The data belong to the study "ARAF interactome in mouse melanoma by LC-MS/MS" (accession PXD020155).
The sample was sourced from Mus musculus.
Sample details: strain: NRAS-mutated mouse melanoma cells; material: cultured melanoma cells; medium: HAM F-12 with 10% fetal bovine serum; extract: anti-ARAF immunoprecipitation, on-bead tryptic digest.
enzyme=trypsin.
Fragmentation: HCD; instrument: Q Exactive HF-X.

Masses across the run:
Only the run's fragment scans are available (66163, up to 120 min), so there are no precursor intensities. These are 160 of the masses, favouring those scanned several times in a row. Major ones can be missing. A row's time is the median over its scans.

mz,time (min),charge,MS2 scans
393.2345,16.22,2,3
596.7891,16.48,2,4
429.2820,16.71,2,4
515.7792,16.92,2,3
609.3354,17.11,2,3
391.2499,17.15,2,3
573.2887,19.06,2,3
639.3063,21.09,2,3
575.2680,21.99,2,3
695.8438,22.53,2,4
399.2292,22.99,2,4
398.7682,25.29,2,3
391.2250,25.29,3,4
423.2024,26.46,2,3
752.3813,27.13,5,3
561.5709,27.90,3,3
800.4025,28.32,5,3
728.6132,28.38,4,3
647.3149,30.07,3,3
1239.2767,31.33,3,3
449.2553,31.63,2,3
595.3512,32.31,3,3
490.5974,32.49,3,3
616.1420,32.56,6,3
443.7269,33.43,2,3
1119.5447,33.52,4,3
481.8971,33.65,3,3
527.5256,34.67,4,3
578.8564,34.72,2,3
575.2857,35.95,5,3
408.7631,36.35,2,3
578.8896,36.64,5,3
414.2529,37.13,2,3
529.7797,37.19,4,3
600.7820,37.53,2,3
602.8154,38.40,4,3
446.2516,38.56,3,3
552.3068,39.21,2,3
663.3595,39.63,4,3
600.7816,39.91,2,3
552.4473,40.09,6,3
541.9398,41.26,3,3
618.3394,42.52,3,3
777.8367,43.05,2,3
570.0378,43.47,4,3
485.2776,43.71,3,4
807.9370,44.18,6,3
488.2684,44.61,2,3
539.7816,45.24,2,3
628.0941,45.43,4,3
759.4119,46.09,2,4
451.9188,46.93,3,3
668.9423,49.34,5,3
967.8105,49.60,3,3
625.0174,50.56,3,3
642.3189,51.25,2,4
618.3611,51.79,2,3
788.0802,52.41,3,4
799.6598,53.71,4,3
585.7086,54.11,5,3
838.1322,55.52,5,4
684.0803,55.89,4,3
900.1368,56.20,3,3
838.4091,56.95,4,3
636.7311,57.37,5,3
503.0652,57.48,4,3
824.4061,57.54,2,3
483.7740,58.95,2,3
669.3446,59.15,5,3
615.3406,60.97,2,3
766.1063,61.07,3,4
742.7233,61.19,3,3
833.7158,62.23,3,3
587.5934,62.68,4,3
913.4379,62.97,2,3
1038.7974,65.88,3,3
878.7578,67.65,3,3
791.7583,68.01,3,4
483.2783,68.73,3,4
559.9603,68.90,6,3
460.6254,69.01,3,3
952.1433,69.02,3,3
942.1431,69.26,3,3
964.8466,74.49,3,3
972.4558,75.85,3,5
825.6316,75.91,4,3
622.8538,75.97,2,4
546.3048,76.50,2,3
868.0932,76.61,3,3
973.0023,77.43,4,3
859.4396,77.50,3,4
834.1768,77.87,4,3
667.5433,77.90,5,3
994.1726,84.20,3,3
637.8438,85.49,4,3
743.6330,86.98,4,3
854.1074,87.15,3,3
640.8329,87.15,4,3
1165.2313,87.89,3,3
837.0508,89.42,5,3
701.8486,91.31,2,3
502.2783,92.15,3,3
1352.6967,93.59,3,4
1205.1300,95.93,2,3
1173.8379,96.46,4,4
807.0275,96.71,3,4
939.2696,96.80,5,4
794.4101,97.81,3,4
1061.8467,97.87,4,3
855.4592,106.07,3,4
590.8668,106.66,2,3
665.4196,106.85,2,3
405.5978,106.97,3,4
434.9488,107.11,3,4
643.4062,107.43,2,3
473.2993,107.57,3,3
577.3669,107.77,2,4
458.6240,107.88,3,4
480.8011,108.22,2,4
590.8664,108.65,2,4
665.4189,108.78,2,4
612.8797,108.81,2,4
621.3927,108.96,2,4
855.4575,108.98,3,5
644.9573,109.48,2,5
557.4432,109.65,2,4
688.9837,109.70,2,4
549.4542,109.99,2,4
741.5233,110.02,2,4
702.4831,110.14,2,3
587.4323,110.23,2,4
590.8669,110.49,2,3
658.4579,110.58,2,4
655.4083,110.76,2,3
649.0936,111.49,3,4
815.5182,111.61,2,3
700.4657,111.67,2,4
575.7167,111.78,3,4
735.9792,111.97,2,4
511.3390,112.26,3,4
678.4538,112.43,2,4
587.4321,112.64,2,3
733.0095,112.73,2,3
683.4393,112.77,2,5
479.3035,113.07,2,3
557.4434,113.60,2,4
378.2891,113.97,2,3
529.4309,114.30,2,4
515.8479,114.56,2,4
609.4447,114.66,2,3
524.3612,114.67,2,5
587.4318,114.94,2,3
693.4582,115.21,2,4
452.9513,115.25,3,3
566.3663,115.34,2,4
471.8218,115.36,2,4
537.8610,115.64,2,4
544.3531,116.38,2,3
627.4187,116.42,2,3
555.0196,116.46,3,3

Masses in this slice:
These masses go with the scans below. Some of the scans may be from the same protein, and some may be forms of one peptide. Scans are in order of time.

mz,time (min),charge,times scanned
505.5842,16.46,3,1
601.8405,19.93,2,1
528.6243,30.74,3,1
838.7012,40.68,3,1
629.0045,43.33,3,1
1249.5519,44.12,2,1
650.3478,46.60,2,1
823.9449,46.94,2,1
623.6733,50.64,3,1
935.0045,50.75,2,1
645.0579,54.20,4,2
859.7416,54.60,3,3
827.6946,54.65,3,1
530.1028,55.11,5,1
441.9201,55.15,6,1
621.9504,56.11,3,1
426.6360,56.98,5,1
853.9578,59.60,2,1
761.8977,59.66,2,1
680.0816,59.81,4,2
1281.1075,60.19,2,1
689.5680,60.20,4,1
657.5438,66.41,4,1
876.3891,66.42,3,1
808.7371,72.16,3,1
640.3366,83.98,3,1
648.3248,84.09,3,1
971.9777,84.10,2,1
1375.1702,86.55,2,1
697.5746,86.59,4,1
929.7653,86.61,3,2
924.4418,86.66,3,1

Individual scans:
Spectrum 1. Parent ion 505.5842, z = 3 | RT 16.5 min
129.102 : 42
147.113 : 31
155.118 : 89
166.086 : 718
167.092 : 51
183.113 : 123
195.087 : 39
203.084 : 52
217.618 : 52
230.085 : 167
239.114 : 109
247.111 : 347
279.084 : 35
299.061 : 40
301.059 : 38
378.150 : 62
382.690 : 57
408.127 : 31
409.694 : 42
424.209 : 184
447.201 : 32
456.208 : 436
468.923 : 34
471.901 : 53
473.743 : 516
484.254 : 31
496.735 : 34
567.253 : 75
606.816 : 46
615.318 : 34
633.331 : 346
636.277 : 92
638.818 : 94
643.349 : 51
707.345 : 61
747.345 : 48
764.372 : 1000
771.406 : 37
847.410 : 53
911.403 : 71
Marked peaks: 129.102 (y1-H2O); 147.113 (y1); 239.114 (b2); 409.694 (y6-NH3++); 471.901 (y11+++); 484.254 (precursor-CH4SO+++); 567.253 (b5); 606.816 (y10-CH4SO++); 638.818 (y10++); 643.349 (y5-CH4SO); 707.345 (y5); 771.406 (y6-CH4SO)
Interpretation: THEAQIQEM(ox)RQK (0.90)
Probably co-isolated: VM(ox)MEGGRSK [z=2] - 247.111 (b2); 378.150 (b3); 633.331 (y6); 764.372 (y7); 911.403 (y8)

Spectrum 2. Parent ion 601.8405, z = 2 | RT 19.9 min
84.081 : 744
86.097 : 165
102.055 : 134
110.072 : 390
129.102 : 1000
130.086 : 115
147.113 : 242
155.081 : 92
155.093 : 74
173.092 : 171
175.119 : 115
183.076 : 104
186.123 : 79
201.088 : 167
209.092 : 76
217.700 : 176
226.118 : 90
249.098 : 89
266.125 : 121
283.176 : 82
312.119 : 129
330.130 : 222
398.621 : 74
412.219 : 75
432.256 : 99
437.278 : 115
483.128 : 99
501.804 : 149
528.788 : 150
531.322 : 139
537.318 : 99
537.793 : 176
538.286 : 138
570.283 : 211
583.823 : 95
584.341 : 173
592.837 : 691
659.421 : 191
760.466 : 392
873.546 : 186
Marked peaks: 84.081 (imm K-NH3); 86.097 (imm L/I); 102.055 (a1); 129.102 (y1-H2O); 130.086 (y1-NH3); 147.113 (y1); 173.092 (a2); 183.076 (b2-H2O); 201.088 (b2); 312.119 (b3-H2O); 330.130 (b3); 432.256 (y3); 437.278 (y7++); 501.804 (y8++); 528.788 (b9++); 531.322 (y4); 537.318 (y9++); 592.837 (precursor-H2O++); 659.421 (y5); 760.466 (y6); 873.546 (y7)
Interpretation: EAELTKVREK (0.99)

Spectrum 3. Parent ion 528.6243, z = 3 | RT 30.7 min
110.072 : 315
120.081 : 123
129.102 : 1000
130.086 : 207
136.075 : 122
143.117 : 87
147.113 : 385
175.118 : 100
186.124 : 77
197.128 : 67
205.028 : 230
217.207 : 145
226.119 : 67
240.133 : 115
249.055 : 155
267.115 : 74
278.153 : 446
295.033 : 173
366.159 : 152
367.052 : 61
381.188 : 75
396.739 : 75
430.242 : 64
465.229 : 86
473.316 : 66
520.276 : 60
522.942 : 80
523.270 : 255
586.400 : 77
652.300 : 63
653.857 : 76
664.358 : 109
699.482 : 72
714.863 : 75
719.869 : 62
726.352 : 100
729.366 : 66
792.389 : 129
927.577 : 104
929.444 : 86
Marked peaks: 110.072 (imm H); 129.102 (y1-H2O); 130.086 (y1-NH3); 147.113 (y1); 240.133 (b2-NH3); 278.153 (y2); 396.739 (b7++); 465.229 (y8++); 522.942 (precursor-NH3+++); 653.857 (b12++); 664.358 (y12++); 719.869 (y13-NH3++); 792.389 (y7); 929.444 (y8)
Interpretation: KQIATLHAQVTDMK (0.90)

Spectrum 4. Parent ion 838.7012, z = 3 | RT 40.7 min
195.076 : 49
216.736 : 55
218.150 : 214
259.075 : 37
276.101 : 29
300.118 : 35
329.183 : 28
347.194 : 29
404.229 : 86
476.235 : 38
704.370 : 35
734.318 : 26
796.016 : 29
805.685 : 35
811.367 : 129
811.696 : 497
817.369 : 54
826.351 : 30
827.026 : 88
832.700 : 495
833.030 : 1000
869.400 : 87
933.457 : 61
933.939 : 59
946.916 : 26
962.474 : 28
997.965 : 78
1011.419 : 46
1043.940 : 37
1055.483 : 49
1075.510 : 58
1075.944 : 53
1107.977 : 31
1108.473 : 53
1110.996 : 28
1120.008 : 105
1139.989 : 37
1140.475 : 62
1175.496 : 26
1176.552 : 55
Marked peaks: 218.150 (y2); 259.075 (b2-NH3); 276.101 (b2); 329.183 (y3-H2O); 347.194 (y3); 476.235 (y4); 734.318 (y6); 796.016 (y19+++); 817.369 (b13-H2O++); 832.700 (precursor-H2O+++); 833.030 (precursor-NH3+++); 869.400 (y14++); 933.457 (y15++); 997.965 (y16++); 1011.419 (b16-NH3++); 1055.483 (y17++); 1075.944 (b17-NH3++); 1110.996 (y18-H2O++); 1120.008 (y18++); 1140.475 (b18-NH3++); 1175.496 (b19-H2O++)
Interpretation: QM(ox)EDEKNSFREQLEEEEEAK (0.90)

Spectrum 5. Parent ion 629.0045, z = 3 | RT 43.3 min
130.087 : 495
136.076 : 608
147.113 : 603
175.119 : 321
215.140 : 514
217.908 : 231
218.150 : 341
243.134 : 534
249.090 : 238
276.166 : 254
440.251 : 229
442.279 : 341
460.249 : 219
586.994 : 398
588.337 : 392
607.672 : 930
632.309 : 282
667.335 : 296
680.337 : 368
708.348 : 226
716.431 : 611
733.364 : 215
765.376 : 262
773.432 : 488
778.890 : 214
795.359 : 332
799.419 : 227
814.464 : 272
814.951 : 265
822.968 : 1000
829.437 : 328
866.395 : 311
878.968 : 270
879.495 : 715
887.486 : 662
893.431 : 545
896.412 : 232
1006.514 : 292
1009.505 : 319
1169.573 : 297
Marked peaks: 130.087 (y1-NH3); 136.076 (imm Y); 147.113 (y1); 218.150 (y2); 440.251 (y7++); 588.337 (y5); 607.672 (precursor-CH4SO+++); 708.348 (b6); 716.431 (y6); 765.376 (b7); 829.437 (b8-CH4SO); 879.495 (y7); 893.431 (b8); 1006.514 (b9); 1169.573 (b10)
Interpretation: GM(ox)FRTVGQLYKEQLAK (0.99)

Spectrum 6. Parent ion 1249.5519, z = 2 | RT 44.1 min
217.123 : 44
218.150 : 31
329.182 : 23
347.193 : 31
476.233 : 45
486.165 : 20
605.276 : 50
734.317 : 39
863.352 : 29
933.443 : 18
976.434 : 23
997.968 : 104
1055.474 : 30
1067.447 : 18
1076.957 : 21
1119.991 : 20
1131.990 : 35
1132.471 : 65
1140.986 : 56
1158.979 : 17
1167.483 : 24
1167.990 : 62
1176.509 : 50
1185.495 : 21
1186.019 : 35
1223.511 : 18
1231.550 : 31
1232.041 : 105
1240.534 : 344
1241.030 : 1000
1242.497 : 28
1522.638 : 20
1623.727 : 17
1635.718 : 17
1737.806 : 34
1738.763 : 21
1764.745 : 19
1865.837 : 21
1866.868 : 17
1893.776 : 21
Relative to scan 4, the neutral mass is about 15.99 Da lighter. The peaks in common include that scan's y2, y3, y4, y6, y15++, y16++, y17++ and y18++.
Marked peaks: 218.150 (y2); 329.182 (y3-H2O); 347.193 (y3); 476.233 (y4); 486.165 (b4-H2O); 605.276 (y5); 734.317 (y6); 863.352 (y7); 933.443 (y15++); 976.434 (y8); 997.968 (y16++); 1055.474 (y17++); 1067.447 (b17-H2O++); 1119.991 (y18++); 1131.990 (b18-H2O++); 1132.471 (b18-NH3++); 1140.986 (b18++); 1167.483 (b19-H2O++); 1167.990 (b19-NH3++); 1176.509 (b19++); 1240.534 (precursor-H2O++); 1241.030 (precursor-NH3++); 1522.638 (b12); 1623.727 (y13); 1635.718 (b13); 1737.806 (y14)
Interpretation: QMEDEKNSFREQLEEEEEAK (0.99)

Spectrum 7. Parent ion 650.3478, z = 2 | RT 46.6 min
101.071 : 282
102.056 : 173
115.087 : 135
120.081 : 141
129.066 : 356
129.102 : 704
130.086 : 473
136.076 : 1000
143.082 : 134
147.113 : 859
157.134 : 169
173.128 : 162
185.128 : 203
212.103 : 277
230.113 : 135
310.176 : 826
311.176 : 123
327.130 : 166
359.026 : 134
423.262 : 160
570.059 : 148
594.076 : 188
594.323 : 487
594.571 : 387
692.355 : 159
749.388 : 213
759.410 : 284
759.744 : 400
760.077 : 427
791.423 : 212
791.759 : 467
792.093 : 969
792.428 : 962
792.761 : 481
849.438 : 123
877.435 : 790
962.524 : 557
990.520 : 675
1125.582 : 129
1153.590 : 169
Marked peaks: 101.071 (imm Q); 120.081 (imm F); 129.102 (y1-H2O); 130.086 (y1-NH3); 136.076 (imm Y); 147.113 (y1); 310.176 (y2); 423.262 (y3); 692.355 (b6); 791.423 (y7-NH3); 849.438 (a8); 877.435 (b8); 962.524 (a9); 990.520 (b9); 1125.582 (a10); 1153.590 (b10)
Interpretation: GMFRTVGQLYK (0.99)

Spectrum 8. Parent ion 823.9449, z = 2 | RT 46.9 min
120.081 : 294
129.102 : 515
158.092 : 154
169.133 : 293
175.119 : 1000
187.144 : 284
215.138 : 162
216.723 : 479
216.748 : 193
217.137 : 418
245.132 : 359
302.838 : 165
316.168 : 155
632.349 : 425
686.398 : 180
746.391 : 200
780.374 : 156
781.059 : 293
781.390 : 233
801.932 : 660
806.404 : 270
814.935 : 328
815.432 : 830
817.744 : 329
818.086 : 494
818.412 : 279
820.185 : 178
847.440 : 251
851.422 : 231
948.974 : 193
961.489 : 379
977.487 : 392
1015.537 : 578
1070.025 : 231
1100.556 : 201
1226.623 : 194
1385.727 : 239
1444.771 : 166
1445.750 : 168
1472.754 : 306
Marked peaks: 120.081 (imm F); 158.092 (y1-NH3); 175.119 (y1); 187.144 (int(TL-CO)); 215.138 (int(TL)); 217.137 (a2); 245.132 (b2); 316.168 (b3); 632.349 (y5); 686.398 (b6); 746.391 (y6); 814.935 (precursor-H2O++); 815.432 (precursor-NH3++); 847.440 (y7); 961.489 (y8); 1015.537 (b9); 1100.556 (y9-NH3); 1226.623 (b11); 1385.727 (y12-NH3); 1444.771 (a13); 1472.754 (b13)
Interpretation: LMATLRNTNPNFVR (0.99)

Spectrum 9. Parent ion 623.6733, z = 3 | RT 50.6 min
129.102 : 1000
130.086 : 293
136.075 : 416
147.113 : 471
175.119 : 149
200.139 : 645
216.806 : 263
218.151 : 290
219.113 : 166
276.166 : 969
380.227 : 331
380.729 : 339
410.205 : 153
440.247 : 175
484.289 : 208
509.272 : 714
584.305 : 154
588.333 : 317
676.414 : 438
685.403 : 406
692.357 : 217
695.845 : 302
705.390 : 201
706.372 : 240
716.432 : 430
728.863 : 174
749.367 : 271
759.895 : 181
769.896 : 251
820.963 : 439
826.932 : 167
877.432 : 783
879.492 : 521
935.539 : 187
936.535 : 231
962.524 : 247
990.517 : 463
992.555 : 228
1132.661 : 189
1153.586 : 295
Relative to scan 5, the neutral mass is about 15.99 Da lighter. Shared peaks include that scan's y1, y2, y5, y6, y7 and y7++. Moved by the same mass: that scan's b6 to 692.357, b7 to 749.367, b8 to 877.432, b9 to 990.517, b10 to 1153.586.
Marked peaks: 129.102 (y1-H2O); 130.086 (y1-NH3); 136.075 (imm Y); 147.113 (y1); 200.139 (y2-H2O); 218.151 (y2); 440.247 (y7++); 588.333 (y5); 692.357 (b6); 716.432 (y6); 749.367 (b7); 769.896 (b13++); 877.432 (b8); 879.492 (y7); 962.524 (a9); 990.517 (b9); 1153.586 (b10)
Interpretation: GMFRTVGQLYKEQLAK (0.99)

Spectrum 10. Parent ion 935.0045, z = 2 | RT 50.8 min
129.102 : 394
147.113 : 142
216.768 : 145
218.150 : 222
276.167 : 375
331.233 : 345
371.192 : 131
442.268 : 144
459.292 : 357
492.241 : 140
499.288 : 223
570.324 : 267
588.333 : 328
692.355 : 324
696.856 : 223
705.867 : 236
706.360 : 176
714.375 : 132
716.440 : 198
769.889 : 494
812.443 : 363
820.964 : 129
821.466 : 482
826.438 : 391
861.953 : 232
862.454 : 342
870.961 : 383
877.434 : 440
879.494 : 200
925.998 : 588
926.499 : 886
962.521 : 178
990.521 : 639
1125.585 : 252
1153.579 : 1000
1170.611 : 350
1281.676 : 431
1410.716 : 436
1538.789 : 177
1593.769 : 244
Same neutral mass as scan 9, in a different charge state and at about the same time. The peaks in common include scan 9's b9, b10, b13++, y1, y2, y5, y6 and y7.
Marked peaks: 129.102 (y1-H2O); 147.113 (y1); 218.150 (y2); 331.233 (y3); 371.192 (int(EQL)); 442.268 (y4-NH3); 459.292 (y4); 492.241 (b4); 499.288 (int(KEQL)); 570.324 (y5-H2O); 588.333 (y5); 692.355 (b6); 696.856 (b12-H2O++); 705.867 (b12++); 716.440 (y6); 769.889 (b13++); 826.438 (b14++); 861.953 (b15++); 862.454 (b15++ iso1); 877.434 (b8); 879.494 (y7); 925.998 (precursor-H2O++); 926.499 (precursor-NH3++); 962.521 (a9); 990.521 (b9); 1125.585 (a10); 1153.579 (b10); 1281.676 (b11); 1410.716 (b12); 1538.789 (b13)
Interpretation: GMFRTVGQLYKEQLAK (0.99)

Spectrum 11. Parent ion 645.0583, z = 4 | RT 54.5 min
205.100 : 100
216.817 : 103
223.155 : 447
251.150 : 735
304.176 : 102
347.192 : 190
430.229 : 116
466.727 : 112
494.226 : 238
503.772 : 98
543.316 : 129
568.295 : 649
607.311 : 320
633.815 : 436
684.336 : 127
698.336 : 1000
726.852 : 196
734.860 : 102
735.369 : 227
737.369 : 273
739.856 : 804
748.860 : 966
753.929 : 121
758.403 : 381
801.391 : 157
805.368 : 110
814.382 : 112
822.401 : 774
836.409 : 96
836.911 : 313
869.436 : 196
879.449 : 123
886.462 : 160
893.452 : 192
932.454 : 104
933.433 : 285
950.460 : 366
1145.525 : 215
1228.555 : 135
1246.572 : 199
Marked peaks: 223.155 (a2); 251.150 (b2); 304.176 (b3-H2O); 347.192 (y3); 430.229 (y4-CH4SO); 466.727 (y8-H2O++); 494.226 (y4); 503.772 (b9++); 543.316 (y5-CH4SO); 568.295 (b10++); 607.311 (y5); 633.815 (b11++); 698.336 (b12++); 735.369 (y6); 739.856 (b13-H2O++); 748.860 (b13++); 758.403 (y7-CH4SO); 805.368 (y7-NH3); 814.382 (b14++); 822.401 (y7); 886.462 (y8-CH4SO); 932.454 (y8-H2O); 933.433 (y8-NH3); 950.460 (y8)
Interpretation: HLAAENRLTEMETMQSQLM(ox)AEK (0.99)

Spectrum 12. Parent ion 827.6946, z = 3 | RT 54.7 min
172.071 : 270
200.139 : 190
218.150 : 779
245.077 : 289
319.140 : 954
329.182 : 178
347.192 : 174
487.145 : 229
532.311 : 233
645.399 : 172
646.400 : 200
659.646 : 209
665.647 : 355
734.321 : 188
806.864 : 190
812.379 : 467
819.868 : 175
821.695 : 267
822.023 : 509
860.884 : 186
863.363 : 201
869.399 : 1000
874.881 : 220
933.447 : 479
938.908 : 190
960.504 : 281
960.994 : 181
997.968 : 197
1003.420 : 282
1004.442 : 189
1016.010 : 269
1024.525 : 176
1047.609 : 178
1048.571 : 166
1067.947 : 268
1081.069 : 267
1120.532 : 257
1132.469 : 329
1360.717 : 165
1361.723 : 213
Relative to scan 6, the neutral mass is about 17.03 Da lighter. Recurring here: scan 6's y2, y3, y6, y7, y15++ and y16++. Shifted by that mass, divided by the ion's charge: that scan's b18++ to 1132.469.
Marked peaks: 200.139 (y2-H2O); 218.150 (y2); 245.077 (int(ED)); 329.182 (y3-H2O); 347.192 (y3); 487.145 (b4); 734.321 (y6); 812.379 (y13++); 821.695 (precursor-H2O+++); 822.023 (precursor-NH3+++); 860.884 (y14-NH3++); 863.363 (y7); 869.399 (y14++); 933.447 (y15++); 938.908 (b15++); 997.968 (y16++); 1003.420 (b16++); 1067.947 (b17++); 1132.469 (b18++)
Interpretation: (pyro)-QMEDEKNSFREQLEEEEEAK (0.99)

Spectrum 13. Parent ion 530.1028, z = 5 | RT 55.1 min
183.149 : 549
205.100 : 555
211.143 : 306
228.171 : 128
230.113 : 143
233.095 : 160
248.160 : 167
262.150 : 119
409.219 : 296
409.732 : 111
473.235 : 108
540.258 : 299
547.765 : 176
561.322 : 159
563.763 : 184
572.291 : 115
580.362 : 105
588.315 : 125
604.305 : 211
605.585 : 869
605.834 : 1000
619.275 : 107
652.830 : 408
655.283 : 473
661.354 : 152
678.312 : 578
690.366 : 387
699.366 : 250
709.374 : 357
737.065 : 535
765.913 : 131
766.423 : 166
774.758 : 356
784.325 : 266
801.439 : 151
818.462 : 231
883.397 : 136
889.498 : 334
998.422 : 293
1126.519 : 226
Marked peaks: 211.143 (b2-NH3); 228.171 (b2); 248.160 (y2); 409.732 (y7++); 561.322 (y5); 661.354 (y17+++); 690.366 (y6); 699.366 (y18+++); 737.065 (y19+++); 774.758 (y20+++); 801.439 (y7-NH3); 818.462 (y7); 889.498 (y8)
Interpretation: VKPLLNSIRHEDELLAKEAELTK (0.99)
Probably co-isolated: TMTQKDVEDMFSR [z=3] - 233.095 (b2); 262.150 (y2); 409.219 (y3); 540.258 (y4); 655.283 (y5); 784.325 (y6); 883.397 (y7); 998.422 (y8); 1126.519 (y9)

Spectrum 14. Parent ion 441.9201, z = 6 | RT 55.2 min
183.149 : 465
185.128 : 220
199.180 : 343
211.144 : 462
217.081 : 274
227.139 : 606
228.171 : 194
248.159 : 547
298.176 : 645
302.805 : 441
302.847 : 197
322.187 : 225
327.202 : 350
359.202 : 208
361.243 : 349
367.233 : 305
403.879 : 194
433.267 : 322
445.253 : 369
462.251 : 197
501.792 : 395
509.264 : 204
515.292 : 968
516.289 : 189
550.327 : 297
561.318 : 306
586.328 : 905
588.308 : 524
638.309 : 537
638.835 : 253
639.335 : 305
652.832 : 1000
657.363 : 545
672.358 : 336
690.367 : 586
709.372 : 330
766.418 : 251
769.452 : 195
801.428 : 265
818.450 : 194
The same neutral mass as scan 13, at another charge and at about the same time. Shared peaks include scan 13's b2, y2, y5, y6 and y7.
Marked peaks: 211.144 (b2-NH3); 228.171 (b2); 248.159 (y2); 361.243 (y3); 445.253 (y8++); 501.792 (y9++); 561.318 (y5); 672.358 (y6-H2O); 690.367 (y6); 766.418 (b13++); 801.428 (y7-NH3); 818.450 (y7)
Interpretation: VKPLLNSIRHEDELLAKEAELTK (0.90)

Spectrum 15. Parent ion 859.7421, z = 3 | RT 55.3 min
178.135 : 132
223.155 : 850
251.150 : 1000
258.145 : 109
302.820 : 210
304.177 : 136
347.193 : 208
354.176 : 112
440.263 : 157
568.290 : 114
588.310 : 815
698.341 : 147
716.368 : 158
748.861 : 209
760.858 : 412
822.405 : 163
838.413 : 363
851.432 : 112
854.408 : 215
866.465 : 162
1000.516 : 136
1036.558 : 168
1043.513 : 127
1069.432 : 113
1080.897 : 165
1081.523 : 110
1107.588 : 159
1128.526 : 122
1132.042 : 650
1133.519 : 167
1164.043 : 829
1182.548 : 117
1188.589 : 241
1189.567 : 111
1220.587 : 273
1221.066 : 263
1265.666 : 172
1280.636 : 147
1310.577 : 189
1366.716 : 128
Same neutral mass as scan 11, in a different charge state. The peaks in common include that scan's b2, b10++, b12++, b13++, y3 and y7.
Marked peaks: 223.155 (a2); 251.150 (b2); 258.145 (y2-H2O); 304.177 (b3-H2O); 347.193 (y3); 568.290 (b10++); 698.341 (b12++); 748.861 (b13++); 822.405 (y7); 838.413 (precursor-CH4SO+++); 1081.523 (y9); 1128.526 (y19++); 1132.042 (y20-CH4SO++); 1164.043 (y20++); 1182.548 (y10); 1188.589 (y21-CH4SO++); 1220.587 (y21++)
Interpretation: HLAAENRLTEMETMQSQLM(ox)AEK (0.85); else other (0.15)

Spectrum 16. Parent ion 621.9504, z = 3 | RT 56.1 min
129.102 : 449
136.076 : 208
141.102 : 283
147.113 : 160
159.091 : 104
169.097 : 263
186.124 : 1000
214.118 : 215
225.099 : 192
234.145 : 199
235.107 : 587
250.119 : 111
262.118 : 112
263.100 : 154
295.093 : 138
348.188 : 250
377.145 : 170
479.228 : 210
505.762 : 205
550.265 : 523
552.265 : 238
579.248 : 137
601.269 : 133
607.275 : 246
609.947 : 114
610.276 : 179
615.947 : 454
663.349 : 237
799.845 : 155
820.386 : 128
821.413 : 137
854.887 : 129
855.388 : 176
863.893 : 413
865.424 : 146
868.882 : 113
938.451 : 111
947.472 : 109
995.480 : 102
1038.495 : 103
Marked peaks: no assignments
Interpretation: not identified

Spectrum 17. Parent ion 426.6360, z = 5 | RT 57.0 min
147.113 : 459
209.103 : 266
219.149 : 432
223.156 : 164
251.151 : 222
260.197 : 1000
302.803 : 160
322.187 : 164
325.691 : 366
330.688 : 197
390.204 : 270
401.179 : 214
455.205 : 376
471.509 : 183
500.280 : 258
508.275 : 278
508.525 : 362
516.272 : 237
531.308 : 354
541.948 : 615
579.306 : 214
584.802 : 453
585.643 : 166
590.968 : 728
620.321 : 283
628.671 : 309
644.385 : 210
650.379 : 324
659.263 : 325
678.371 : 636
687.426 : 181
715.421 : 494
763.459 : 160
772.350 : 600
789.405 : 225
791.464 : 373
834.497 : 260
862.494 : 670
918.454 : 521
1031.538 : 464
Marked peaks: 147.113 (y1); 219.149 (a2); 260.197 (y2); 322.187 (int(LAH)); 330.688 (y5++); 390.204 (y9+++); 401.179 (int(ERD)); 516.272 (y8++); 584.802 (y9++); 620.321 (y10++); 650.379 (a6); 678.371 (b6); 789.405 (y6); 918.454 (y7); 1031.538 (y8)
Interpretation: VFFRAGVLAHLEEERDLK (0.98)

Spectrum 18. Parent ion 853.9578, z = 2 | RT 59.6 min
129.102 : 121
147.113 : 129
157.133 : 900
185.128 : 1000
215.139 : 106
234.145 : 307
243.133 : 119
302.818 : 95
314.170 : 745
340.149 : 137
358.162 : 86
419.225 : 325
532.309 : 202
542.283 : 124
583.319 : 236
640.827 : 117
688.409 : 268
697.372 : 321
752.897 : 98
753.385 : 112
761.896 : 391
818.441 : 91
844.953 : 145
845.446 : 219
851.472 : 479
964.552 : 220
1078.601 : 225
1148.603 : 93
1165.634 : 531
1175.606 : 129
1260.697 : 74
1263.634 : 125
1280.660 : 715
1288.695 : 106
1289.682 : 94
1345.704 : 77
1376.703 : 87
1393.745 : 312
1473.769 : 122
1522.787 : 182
Marked peaks: 129.102 (y1-H2O); 147.113 (y1); 157.133 (a2); 185.128 (b2); 215.139 (int(LE-CO)); 234.145 (y2); 243.133 (int(LE)); 314.170 (b3); 340.149 (int(ELD-H2O)); 358.162 (int(ELD)); 419.225 (y4); 532.309 (y5); 542.283 (b5); 583.319 (y10++); 640.827 (y11++); 688.409 (y6); 697.372 (y12++); 752.897 (y13-H2O++); 753.385 (y13-NH3++); 761.896 (y13++); 818.441 (y14++); 844.953 (precursor-H2O++); 845.446 (precursor-NH3++); 851.472 (y7); 964.552 (y8); 1078.601 (y9); 1148.603 (y10-NH3); 1165.634 (y10); 1175.606 (b10); 1260.697 (a11); 1263.634 (y11-NH3); 1280.660 (y11); 1288.695 (b11); 1345.704 (b12); 1393.745 (y12); 1473.769 (b13); 1522.787 (y13)
Interpretation: ALELDSNLYRIGQSK (0.99)

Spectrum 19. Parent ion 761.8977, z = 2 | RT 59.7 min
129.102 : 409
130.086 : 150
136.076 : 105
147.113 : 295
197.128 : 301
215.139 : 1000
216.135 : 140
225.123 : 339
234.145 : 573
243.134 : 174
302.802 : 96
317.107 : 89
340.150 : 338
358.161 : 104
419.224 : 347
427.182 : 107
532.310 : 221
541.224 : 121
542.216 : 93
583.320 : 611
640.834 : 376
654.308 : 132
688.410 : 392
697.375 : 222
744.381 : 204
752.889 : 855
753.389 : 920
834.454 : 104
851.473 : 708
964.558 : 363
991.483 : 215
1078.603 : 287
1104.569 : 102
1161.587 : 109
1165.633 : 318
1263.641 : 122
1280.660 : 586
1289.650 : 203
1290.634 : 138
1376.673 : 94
Compared with scan 18, this peptide measures about 184.12 Da lighter. Shared peaks include that scan's y7, y8, y9, y10, y10++, y11, y11++ and y12++. Shifted by that mass: that scan's b5 to 358.161 (b3 here), b10 to 991.483 (b8 here), b11 to 1104.569 (b9 here), b12 to 1161.587 (b10 here), b13 to 1289.650 (b11 here).
Marked peaks: 129.102 (y1-H2O); 130.086 (y1-NH3); 136.076 (imm Y); 147.113 (y1); 215.139 (a2); 216.135 (y2-H2O); 225.123 (b2-H2O); 234.145 (y2); 243.134 (b2); 317.107 (int(DSN)); 340.150 (b3-H2O); 358.161 (b3); 419.224 (y4); 427.182 (b4-H2O); 532.310 (y5); 541.224 (b5-H2O); 583.320 (y10++); 640.834 (y11++); 654.308 (b6-H2O); 688.410 (y6); 697.375 (y12++); 752.889 (precursor-H2O++); 753.389 (precursor-NH3++); 834.454 (y7-NH3); 851.473 (y7); 964.558 (y8); 991.483 (b8); 1078.603 (y9); 1104.569 (b9); 1161.587 (b10); 1165.633 (y10); 1263.641 (y11-NH3); 1280.660 (y11); 1289.650 (b11); 1376.673 (b12)
Interpretation: ELDSNLYRIGQSK (0.99)

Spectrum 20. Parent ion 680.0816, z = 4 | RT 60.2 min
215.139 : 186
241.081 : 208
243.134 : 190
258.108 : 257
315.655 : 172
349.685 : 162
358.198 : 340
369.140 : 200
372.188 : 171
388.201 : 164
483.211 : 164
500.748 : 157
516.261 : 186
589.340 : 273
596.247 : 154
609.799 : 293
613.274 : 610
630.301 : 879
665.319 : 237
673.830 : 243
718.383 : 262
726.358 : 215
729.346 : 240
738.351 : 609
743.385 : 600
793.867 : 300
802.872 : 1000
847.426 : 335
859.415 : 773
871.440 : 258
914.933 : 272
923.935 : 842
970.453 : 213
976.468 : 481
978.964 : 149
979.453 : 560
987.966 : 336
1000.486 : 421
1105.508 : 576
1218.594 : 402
Marked peaks: 215.139 (int(EL-CO)); 243.134 (int(EL)); 258.108 (int(QE)); 315.655 (b5++); 388.201 (b3); 500.748 (b8++); 516.261 (b4); 589.340 (y5); 609.799 (y10++); 613.274 (b5-NH3); 630.301 (b5); 665.319 (y11-NH3++); 673.830 (y11++); 718.383 (y6); 726.358 (b6-NH3); 729.346 (y12-H2O++); 738.351 (y12++); 743.385 (b6); 793.867 (y13-H2O++); 802.872 (y13++); 847.426 (y7); 859.415 (y14++); 871.440 (b7); 914.933 (y15-H2O++); 923.935 (y15++); 976.468 (y8); 978.964 (y16-H2O++); 979.453 (y16-NH3++); 987.966 (y16++); 1000.486 (b8); 1105.508 (y9); 1218.594 (y10)
Interpretation: KMQQNIQELEEQLEEEESARQK (0.99)

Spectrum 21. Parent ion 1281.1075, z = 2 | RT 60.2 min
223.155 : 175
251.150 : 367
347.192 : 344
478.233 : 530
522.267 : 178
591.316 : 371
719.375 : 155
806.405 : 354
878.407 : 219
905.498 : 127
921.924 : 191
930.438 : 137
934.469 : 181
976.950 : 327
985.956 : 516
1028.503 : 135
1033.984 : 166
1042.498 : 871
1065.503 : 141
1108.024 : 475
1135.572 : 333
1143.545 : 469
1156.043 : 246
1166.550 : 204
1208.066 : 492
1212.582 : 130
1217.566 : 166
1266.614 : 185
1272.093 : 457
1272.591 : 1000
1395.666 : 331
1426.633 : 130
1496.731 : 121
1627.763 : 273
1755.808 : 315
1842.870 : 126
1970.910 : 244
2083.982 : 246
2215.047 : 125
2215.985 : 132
Against scan 11, this peptide measures about 16.00 Da lighter. Shared peaks include that scan's b2 and y3. Moved by the same mass: scan 11's y4 to 478.233, y5 to 591.316, y6 to 719.375, y7 to 806.405, y8 to 934.469.
Marked peaks: 223.155 (a2); 251.150 (b2); 347.192 (y3); 478.233 (y4); 522.267 (b5); 591.316 (y5); 719.375 (y6); 806.405 (y7); 878.407 (b15++); 905.498 (b8); 921.924 (b16++); 934.469 (y8); 976.950 (b17-H2O++); 985.956 (b17++); 1033.984 (b18-NH3++); 1042.498 (b18++); 1065.503 (y9); 1108.024 (b19++); 1135.572 (b10); 1143.545 (b20++); 1156.043 (y20++); 1166.550 (y10); 1208.066 (b21++); 1212.582 (y21++); 1266.614 (b11); 1272.093 (precursor-H2O++); 1272.591 (precursor-NH3++); 1395.666 (b12); 1426.633 (y12); 1496.731 (b13); 1627.763 (b14); 1755.808 (b15); 1842.870 (b16); 1970.910 (b17); 2083.982 (b18); 2215.047 (b19)
Interpretation: HLAAENRLTEMETMQSQLMAEK (0.99)

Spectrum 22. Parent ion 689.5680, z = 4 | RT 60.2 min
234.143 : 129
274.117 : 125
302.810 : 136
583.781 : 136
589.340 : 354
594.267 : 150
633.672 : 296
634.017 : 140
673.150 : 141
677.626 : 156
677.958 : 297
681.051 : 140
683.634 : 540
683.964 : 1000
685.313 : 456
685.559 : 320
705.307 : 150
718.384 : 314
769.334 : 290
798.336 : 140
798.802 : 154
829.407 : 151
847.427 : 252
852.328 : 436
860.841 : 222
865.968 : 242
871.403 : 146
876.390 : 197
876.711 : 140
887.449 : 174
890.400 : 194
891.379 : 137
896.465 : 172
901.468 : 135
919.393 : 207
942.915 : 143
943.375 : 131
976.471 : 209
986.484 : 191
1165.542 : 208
Marked peaks: 589.340 (y5); 685.313 (precursor-NH3++++); 685.559 (precursor-NH3++++ iso1); 705.307 (b11++); 718.384 (y6); 769.334 (b12++); 847.427 (y7); 876.390 (y21+++); 890.400 (b14++); 942.915 (y15++); 976.471 (y8)
Interpretation: KMQQNIQELEEQLEEEESARQK and a calcium ion in place of two protons (+37.947 Da), position not fixed by the fragments (0.40); else other (0.60)

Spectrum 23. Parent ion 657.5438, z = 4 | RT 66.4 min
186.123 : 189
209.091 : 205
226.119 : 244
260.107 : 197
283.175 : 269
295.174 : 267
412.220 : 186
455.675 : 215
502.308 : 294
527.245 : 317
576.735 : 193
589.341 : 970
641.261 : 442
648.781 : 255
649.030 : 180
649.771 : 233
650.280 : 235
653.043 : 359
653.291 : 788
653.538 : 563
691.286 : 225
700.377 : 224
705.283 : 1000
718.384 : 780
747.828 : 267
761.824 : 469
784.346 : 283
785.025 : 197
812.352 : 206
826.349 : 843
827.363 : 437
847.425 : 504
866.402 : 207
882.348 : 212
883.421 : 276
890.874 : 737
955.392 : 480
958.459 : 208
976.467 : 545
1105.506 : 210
Marked peaks: 260.107 (b2); 295.174 (y5++); 502.308 (y4); 589.341 (y5); 653.043 (precursor-H2O++++); 653.291 (precursor-NH3++++); 653.538 (precursor-NH3++++ iso1); 700.377 (y6-H2O); 718.384 (y6); 847.425 (y7); 958.459 (y8-H2O); 976.467 (y8); 1105.506 (y9)
Interpretation: MQQNIQELEEQLEEEESARQK and a calcium ion in place of two protons (+37.947 Da), position not fixed by the fragments (0.40); else other (0.60)

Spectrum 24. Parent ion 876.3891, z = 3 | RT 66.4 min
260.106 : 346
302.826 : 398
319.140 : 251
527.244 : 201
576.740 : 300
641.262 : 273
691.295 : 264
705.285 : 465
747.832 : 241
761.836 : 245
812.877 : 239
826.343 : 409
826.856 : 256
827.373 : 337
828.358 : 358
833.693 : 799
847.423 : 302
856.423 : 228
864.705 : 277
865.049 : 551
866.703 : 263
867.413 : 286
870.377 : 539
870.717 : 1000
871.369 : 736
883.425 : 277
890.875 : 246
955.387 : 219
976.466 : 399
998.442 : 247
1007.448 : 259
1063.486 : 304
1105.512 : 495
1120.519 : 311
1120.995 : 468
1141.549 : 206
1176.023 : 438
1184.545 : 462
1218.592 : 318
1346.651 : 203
Marked peaks: 260.106 (b2); 847.423 (y7); 870.377 (precursor-H2O+++); 870.717 (precursor-NH3+++); 976.466 (y8); 998.442 (y16-NH3++); 1063.486 (y17++); 1105.512 (y9); 1120.519 (y18++); 1176.023 (y19-NH3++); 1184.545 (y19++); 1218.592 (y10); 1346.651 (y11)
Interpretation: MQQNIQELEEQLEEEESARQK with a calcium ion in place of two protons (+37.947 Da); the site is not settled (0.40); else other (0.60)

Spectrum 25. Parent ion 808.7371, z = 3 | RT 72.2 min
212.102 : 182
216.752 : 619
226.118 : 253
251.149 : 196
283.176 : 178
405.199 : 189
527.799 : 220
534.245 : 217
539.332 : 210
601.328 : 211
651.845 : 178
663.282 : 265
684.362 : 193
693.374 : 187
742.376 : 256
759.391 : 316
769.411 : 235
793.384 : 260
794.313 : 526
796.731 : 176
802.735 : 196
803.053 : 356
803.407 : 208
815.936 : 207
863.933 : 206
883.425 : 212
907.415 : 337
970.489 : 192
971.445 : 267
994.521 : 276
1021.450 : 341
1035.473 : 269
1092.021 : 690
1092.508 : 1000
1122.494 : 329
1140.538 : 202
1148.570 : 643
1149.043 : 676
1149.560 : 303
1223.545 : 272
Marked peaks: 405.199 (y3); 527.799 (b9++); 534.245 (y4); 601.328 (b10++); 651.845 (b11++); 663.282 (y5); 693.374 (b12-H2O++); 759.391 (b13++); 794.313 (y6); 802.735 (precursor-H2O+++); 803.053 (precursor-NH3+++); 815.936 (b14++); 907.415 (y7); 1021.450 (y8); 1035.473 (y17++); 1092.021 (y18++); 1122.494 (y9); 1148.570 (y19++); 1223.545 (y10)
Interpretation: KLLEDRVAEFTTNLMEEEEK (0.99)

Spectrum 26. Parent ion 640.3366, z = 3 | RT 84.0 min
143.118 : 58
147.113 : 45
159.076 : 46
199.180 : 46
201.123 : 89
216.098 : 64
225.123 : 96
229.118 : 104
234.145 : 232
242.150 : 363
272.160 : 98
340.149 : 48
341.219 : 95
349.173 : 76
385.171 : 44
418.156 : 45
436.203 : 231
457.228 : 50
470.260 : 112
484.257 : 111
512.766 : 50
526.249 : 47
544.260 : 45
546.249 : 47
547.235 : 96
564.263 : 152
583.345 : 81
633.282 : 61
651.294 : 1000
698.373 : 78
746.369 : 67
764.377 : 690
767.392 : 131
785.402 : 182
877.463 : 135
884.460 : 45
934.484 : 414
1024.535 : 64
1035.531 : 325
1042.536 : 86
Marked peaks: 147.113 (y1); 159.076 (int(TG)); 201.123 (int(VT)); 216.098 (int(SQ)); 225.123 (b2-NH3); 229.118 (int(VE)); 234.145 (y2); 242.150 (b2); 272.160 (int(TGL)); 341.219 (b3); 349.173 (y3); 418.156 (int(SQSD)); 436.203 (y4); 457.228 (int(VELD)); 470.260 (b4); 546.249 (y5-H2O); 547.235 (y5-NH3); 564.263 (y5); 583.345 (b5); 633.282 (y6-H2O); 651.294 (y6); 698.373 (b6); 746.369 (y7-H2O); 764.377 (y7); 767.392 (b7-H2O); 785.402 (b7); 877.463 (y8); 934.484 (y9); 1024.535 (b10-H2O); 1035.531 (y10); 1042.536 (b10)
Interpretation: LQVELDSVTGLLSQSDSK (0.99)

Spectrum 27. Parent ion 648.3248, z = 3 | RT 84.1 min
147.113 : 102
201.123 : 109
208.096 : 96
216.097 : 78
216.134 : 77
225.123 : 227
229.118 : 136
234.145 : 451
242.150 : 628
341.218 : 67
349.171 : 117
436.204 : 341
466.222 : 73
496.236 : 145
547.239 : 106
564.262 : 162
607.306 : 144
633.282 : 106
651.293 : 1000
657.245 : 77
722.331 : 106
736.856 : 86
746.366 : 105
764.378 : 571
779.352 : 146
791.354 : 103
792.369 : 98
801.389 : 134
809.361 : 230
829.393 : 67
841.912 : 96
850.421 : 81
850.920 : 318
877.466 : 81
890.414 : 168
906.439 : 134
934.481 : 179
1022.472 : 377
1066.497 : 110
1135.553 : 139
Compared with scan 26, the neutral mass is about 23.96 Da heavier. Shared peaks include that scan's y2, y3, y4, y5, y6, y7, y8 and y9. Moved by the same mass: that scan's b5 to 607.306, b6 to 722.331, b7 to 809.361, b10 to 1066.497.
Marked peaks: 147.113 (y1); 201.123 (int(VT)); 216.097 (int(SQ)); 216.134 (y2-H2O); 225.123 (b2-NH3); 229.118 (int(LD)); 234.145 (y2); 242.150 (b2); 341.218 (b3); 349.171 (y3); 436.204 (y4); 547.239 (y5-NH3); 564.262 (y5); 607.306 (b5); 633.282 (y6-H2O); 651.293 (y6); 722.331 (b6); 746.366 (y7-H2O); 764.378 (y7); 791.354 (b7-H2O); 809.361 (b7); 877.466 (y8); 890.414 (b8-H2O); 906.439 (y17-H2O++); 934.481 (y9); 1066.497 (b10)
Interpretation: LQVELDSVTGLLSQSDSK + an aluminium ion in place of three protons (+23.958 Da) (site open) (0.90)

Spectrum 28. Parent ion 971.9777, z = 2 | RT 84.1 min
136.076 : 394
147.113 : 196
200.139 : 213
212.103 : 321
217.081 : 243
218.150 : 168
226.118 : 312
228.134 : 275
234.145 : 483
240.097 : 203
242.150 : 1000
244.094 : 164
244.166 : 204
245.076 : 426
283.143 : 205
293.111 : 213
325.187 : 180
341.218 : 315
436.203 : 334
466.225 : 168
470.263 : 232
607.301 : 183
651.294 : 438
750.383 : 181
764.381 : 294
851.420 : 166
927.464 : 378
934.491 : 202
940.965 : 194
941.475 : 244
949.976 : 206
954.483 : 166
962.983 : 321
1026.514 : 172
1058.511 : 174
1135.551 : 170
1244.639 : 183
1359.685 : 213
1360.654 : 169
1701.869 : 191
Same neutral mass as scan 27, in a different charge state and at about the same time. Recurring here: that scan's b3, b5, y1, y2, y4, y6, y7 and y9.
Marked peaks: 147.113 (y1); 234.145 (y2); 242.150 (b2); 341.218 (b3); 436.203 (y4); 607.301 (b5); 651.294 (y6); 764.381 (y7); 851.420 (y16++); 934.491 (y9); 962.983 (precursor-H2O++)
Interpretation: LQVELDSVTGLLSQSDSK with an aluminium ion in place of three protons (+23.958 Da) (unlocalised) (0.90)

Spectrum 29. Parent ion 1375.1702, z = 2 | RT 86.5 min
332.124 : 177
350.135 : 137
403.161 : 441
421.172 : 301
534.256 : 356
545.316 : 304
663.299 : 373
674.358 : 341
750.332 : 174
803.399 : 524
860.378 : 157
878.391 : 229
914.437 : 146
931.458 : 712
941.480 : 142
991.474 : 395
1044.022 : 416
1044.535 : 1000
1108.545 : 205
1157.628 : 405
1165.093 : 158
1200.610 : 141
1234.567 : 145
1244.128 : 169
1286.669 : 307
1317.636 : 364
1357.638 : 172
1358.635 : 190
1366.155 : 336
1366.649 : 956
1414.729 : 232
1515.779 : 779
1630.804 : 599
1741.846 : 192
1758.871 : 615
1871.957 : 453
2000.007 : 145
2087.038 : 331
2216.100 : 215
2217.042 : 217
Marked peaks: 332.124 (b3-H2O); 350.135 (b3); 403.161 (b4-H2O); 421.172 (b4); 534.256 (b5); 545.316 (y4); 663.299 (b6); 674.358 (y5); 750.332 (b7); 803.399 (y6); 860.378 (b8-H2O); 878.391 (b8); 914.437 (y7-NH3); 931.458 (y7); 991.474 (b9); 1044.022 (y17++); 1044.535 (y8); 1108.545 (y18++); 1157.628 (y9); 1165.093 (y19++); 1200.610 (y20++); 1234.567 (b11); 1244.128 (y21++); 1286.669 (y10); 1366.155 (precursor-H2O++); 1366.649 (precursor-NH3++); 1414.729 (y11); 1515.779 (y12); 1630.804 (y13); 1741.846 (y14-NH3); 1758.871 (y14); 1871.957 (y15); 2000.007 (y16); 2087.038 (y17)
Interpretation: DFSALESQLQDTQELLQEENRQK (0.99)

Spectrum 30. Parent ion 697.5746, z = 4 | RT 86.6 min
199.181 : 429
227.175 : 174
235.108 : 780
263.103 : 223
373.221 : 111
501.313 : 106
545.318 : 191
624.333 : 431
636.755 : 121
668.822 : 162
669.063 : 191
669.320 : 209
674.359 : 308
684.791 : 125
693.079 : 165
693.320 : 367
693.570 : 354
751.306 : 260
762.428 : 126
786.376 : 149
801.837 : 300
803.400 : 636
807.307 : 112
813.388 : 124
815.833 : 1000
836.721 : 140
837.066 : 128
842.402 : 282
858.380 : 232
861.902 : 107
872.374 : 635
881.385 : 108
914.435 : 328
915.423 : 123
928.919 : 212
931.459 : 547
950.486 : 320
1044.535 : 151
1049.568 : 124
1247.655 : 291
Marked peaks: 235.108 (a2); 263.103 (b2); 545.318 (y4); 668.822 (y22++++); 674.359 (y5); 693.079 (precursor-H2O++++); 693.320 (precursor-NH3++++); 693.570 (precursor-NH3++++ iso1); 786.376 (y6-NH3); 803.400 (y6); 813.388 (y20+++); 842.402 (y21+++); 914.435 (y7-NH3); 931.459 (y7); 1044.535 (y8)
Interpretation: DFSALESQLQDTQELLQEENRQK with a calcium ion in place of two protons (+37.947 Da); the site is not settled (0.40); else other (0.60)

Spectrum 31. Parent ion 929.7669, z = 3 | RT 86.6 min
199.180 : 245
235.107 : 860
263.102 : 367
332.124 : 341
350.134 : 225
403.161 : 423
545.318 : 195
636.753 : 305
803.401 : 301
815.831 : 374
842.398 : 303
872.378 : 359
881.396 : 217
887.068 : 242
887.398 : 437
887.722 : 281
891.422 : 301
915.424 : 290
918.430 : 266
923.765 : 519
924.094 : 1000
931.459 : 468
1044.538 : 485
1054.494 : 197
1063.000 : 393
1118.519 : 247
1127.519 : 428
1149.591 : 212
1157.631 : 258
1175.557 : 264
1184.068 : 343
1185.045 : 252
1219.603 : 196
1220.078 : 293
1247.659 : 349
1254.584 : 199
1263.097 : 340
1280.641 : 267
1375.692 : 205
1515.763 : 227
Relative to scan 29, this peptide measures about 37.95 Da heavier. Recurring here: that scan's b3, y4, y6, y7, y8, y9 and y12. Moved by the same mass, divided by the ion's charge: that scan's y17++ to 1063.000, y18++ to 1127.519, y19++ to 1184.068, y21++ to 1263.097.
Marked peaks: 235.107 (a2); 263.102 (b2); 332.124 (b3-H2O); 350.134 (b3); 403.161 (b4-H2O); 545.318 (y4); 803.401 (y6); 842.398 (y21+++); 891.422 (y22+++); 923.765 (precursor-H2O+++); 924.094 (precursor-NH3+++); 931.459 (y7); 1044.538 (y8); 1054.494 (y17-NH3++); 1063.000 (y17++); 1118.519 (y18-H2O++); 1127.519 (y18++); 1157.631 (y9); 1175.557 (y19-NH3++); 1184.068 (y19++); 1254.584 (y21-NH3++); 1263.097 (y21++); 1515.763 (y12)
Interpretation: DFSALESQLQDTQELLQEENRQK with a potassium ion in place of a proton (+37.956 Da) (unlocalised) (0.90)

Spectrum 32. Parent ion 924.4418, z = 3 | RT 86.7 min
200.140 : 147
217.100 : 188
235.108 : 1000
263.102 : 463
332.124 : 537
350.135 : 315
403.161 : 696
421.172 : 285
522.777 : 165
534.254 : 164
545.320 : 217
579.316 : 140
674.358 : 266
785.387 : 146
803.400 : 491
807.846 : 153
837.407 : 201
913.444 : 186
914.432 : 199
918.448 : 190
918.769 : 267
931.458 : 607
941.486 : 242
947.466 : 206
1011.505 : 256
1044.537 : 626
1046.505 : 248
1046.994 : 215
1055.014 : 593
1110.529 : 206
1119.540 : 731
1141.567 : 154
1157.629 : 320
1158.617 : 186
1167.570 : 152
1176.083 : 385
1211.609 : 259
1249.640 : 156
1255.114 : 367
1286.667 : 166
Compared with scan 29, this peptide measures about 21.98 Da heavier. The peaks in common include that scan's b5, y4, y5, y6, y7, y8, y9 and y10. Moved by the same mass, divided by the ion's charge: that scan's y17++ to 1055.014, y19++ to 1176.083, y20++ to 1211.609, y21++ to 1255.114.
Marked peaks: 235.108 (a2); 263.102 (b2); 332.124 (b3-H2O); 350.135 (b3); 403.161 (b4-H2O); 421.172 (b4); 522.777 (y8++); 534.254 (b5); 545.320 (y4); 579.316 (y9++); 674.358 (y5); 785.387 (y6-H2O); 803.400 (y6); 913.444 (y7-H2O); 914.432 (y7-NH3); 918.448 (precursor-H2O+++); 918.769 (precursor-NH3+++); 931.458 (y7); 947.466 (y15++); 1011.505 (y16++); 1044.537 (y8); 1046.505 (y17-NH3++); 1055.014 (y17++); 1110.529 (y18-H2O++); 1119.540 (b10); 1157.629 (y9); 1167.570 (y19-NH3++); 1176.083 (y19++); 1211.609 (y20++); 1255.114 (y21++); 1286.667 (y10)
Interpretation: DFSALESQLQDTQELLQEENRQK with a sodium ion in place of a proton (+21.982 Da) (unlocalised) (0.90)

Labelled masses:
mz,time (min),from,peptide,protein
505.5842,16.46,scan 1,THEAQIQEM(ox)RQK,Myh9
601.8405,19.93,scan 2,EAELTKVREK,Myh9
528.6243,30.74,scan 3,KQIATLHAQVTDMK,Myh9
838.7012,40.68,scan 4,QM(ox)EDEKNSFREQLEEEEEAK,Myh9
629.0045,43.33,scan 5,GM(ox)FRTVGQLYKEQLAK,Myh9
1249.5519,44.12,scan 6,QMEDEKNSFREQLEEEEEAK,Myh9
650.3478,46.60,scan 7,GMFRTVGQLYK,Myh9 (or a close relative)
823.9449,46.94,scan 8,LMATLRNTNPNFVR,Myh9 (or a close relative)
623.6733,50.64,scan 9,GMFRTVGQLYKEQLAK,Myh9
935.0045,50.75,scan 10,GMFRTVGQLYKEQLAK,Myh9
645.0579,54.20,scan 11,HLAAENRLTEMETMQSQLM(ox)AEK,Myh9
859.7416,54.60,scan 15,HLAAENRLTEMETMQSQLM(ox)AEK,Myh9
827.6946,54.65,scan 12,(pyro)-QMEDEKNSFREQLEEEEEAK,Myh9
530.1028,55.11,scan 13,VKPLLNSIRHEDELLAKEAELTK,Myh9
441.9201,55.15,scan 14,VKPLLNSIRHEDELLAKEAELTK,Myh9
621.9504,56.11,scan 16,unassigned,-
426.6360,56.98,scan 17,VFFRAGVLAHLEEERDLK,Myh9
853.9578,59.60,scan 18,ALELDSNLYRIGQSK,Myh9
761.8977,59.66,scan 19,ELDSNLYRIGQSK,Myh9
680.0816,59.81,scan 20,KMQQNIQELEEQLEEEESARQK,Myh9
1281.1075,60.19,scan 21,HLAAENRLTEMETMQSQLMAEK,Myh9
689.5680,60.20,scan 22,KMQQNIQELEEQLEEEESARQK with a calcium ion in place of two protons (+37.947 Da); the site is not settled (only a guess),"Myh9, if the peptide is right"
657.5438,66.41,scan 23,"MQQNIQELEEQLEEEESARQK and a calcium ion in place of two protons (+37.947 Da), position not fixed by the fragments (only a guess)","Myh9, if the peptide is right"
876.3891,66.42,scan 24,MQQNIQELEEQLEEEESARQK with a calcium ion in place of two protons (+37.947 Da) (unlocalised) (only a guess),"Myh9, if the peptide is right"
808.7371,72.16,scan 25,KLLEDRVAEFTTNLMEEEEK,Myh9
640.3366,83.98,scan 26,LQVELDSVTGLLSQSDSK,Myh9
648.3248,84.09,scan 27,LQVELDSVTGLLSQSDSK with an aluminium ion in place of three protons (+23.958 Da); the site is not settled,Myh9
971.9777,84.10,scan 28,LQVELDSVTGLLSQSDSK with an aluminium ion in place of three protons (+23.958 Da) (unlocalised),Myh9
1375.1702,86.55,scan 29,DFSALESQLQDTQELLQEENRQK,Myh9
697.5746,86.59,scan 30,DFSALESQLQDTQELLQEENRQK with a calcium ion in place of two protons (+37.947 Da) (unlocalised) (only a guess),"Myh9, if the peptide is right"
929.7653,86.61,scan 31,DFSALESQLQDTQELLQEENRQK with a potassium ion in place of a proton (+37.956 Da) (unlocalised),Myh9
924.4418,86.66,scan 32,"DFSALESQLQDTQELLQEENRQK plus a sodium ion in place of a proton (+21.982 Da), site not determined",Myh9

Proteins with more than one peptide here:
- Scans 1, 2, 3, 4, 5, 6, 7, 8, 9, 10, 11, 12, 13, 14, 15, 17, 18, 19, 20, 21, 25, 26, 27, 28, 29, 31 and 32: 16 peptides of Myosin-9 (Myh9, Q8VDD5). These scans cover residues 641-670, 746-778, 834-882, 940-961, 995-1014, 1182-1193, 1278-1295, 1302-1324, 1333-1352 and 1357-1370 of its 1960 residues. 2 of the peptides could also come from a close relative. Scans 22, 23, 24 and 30 may belong here too.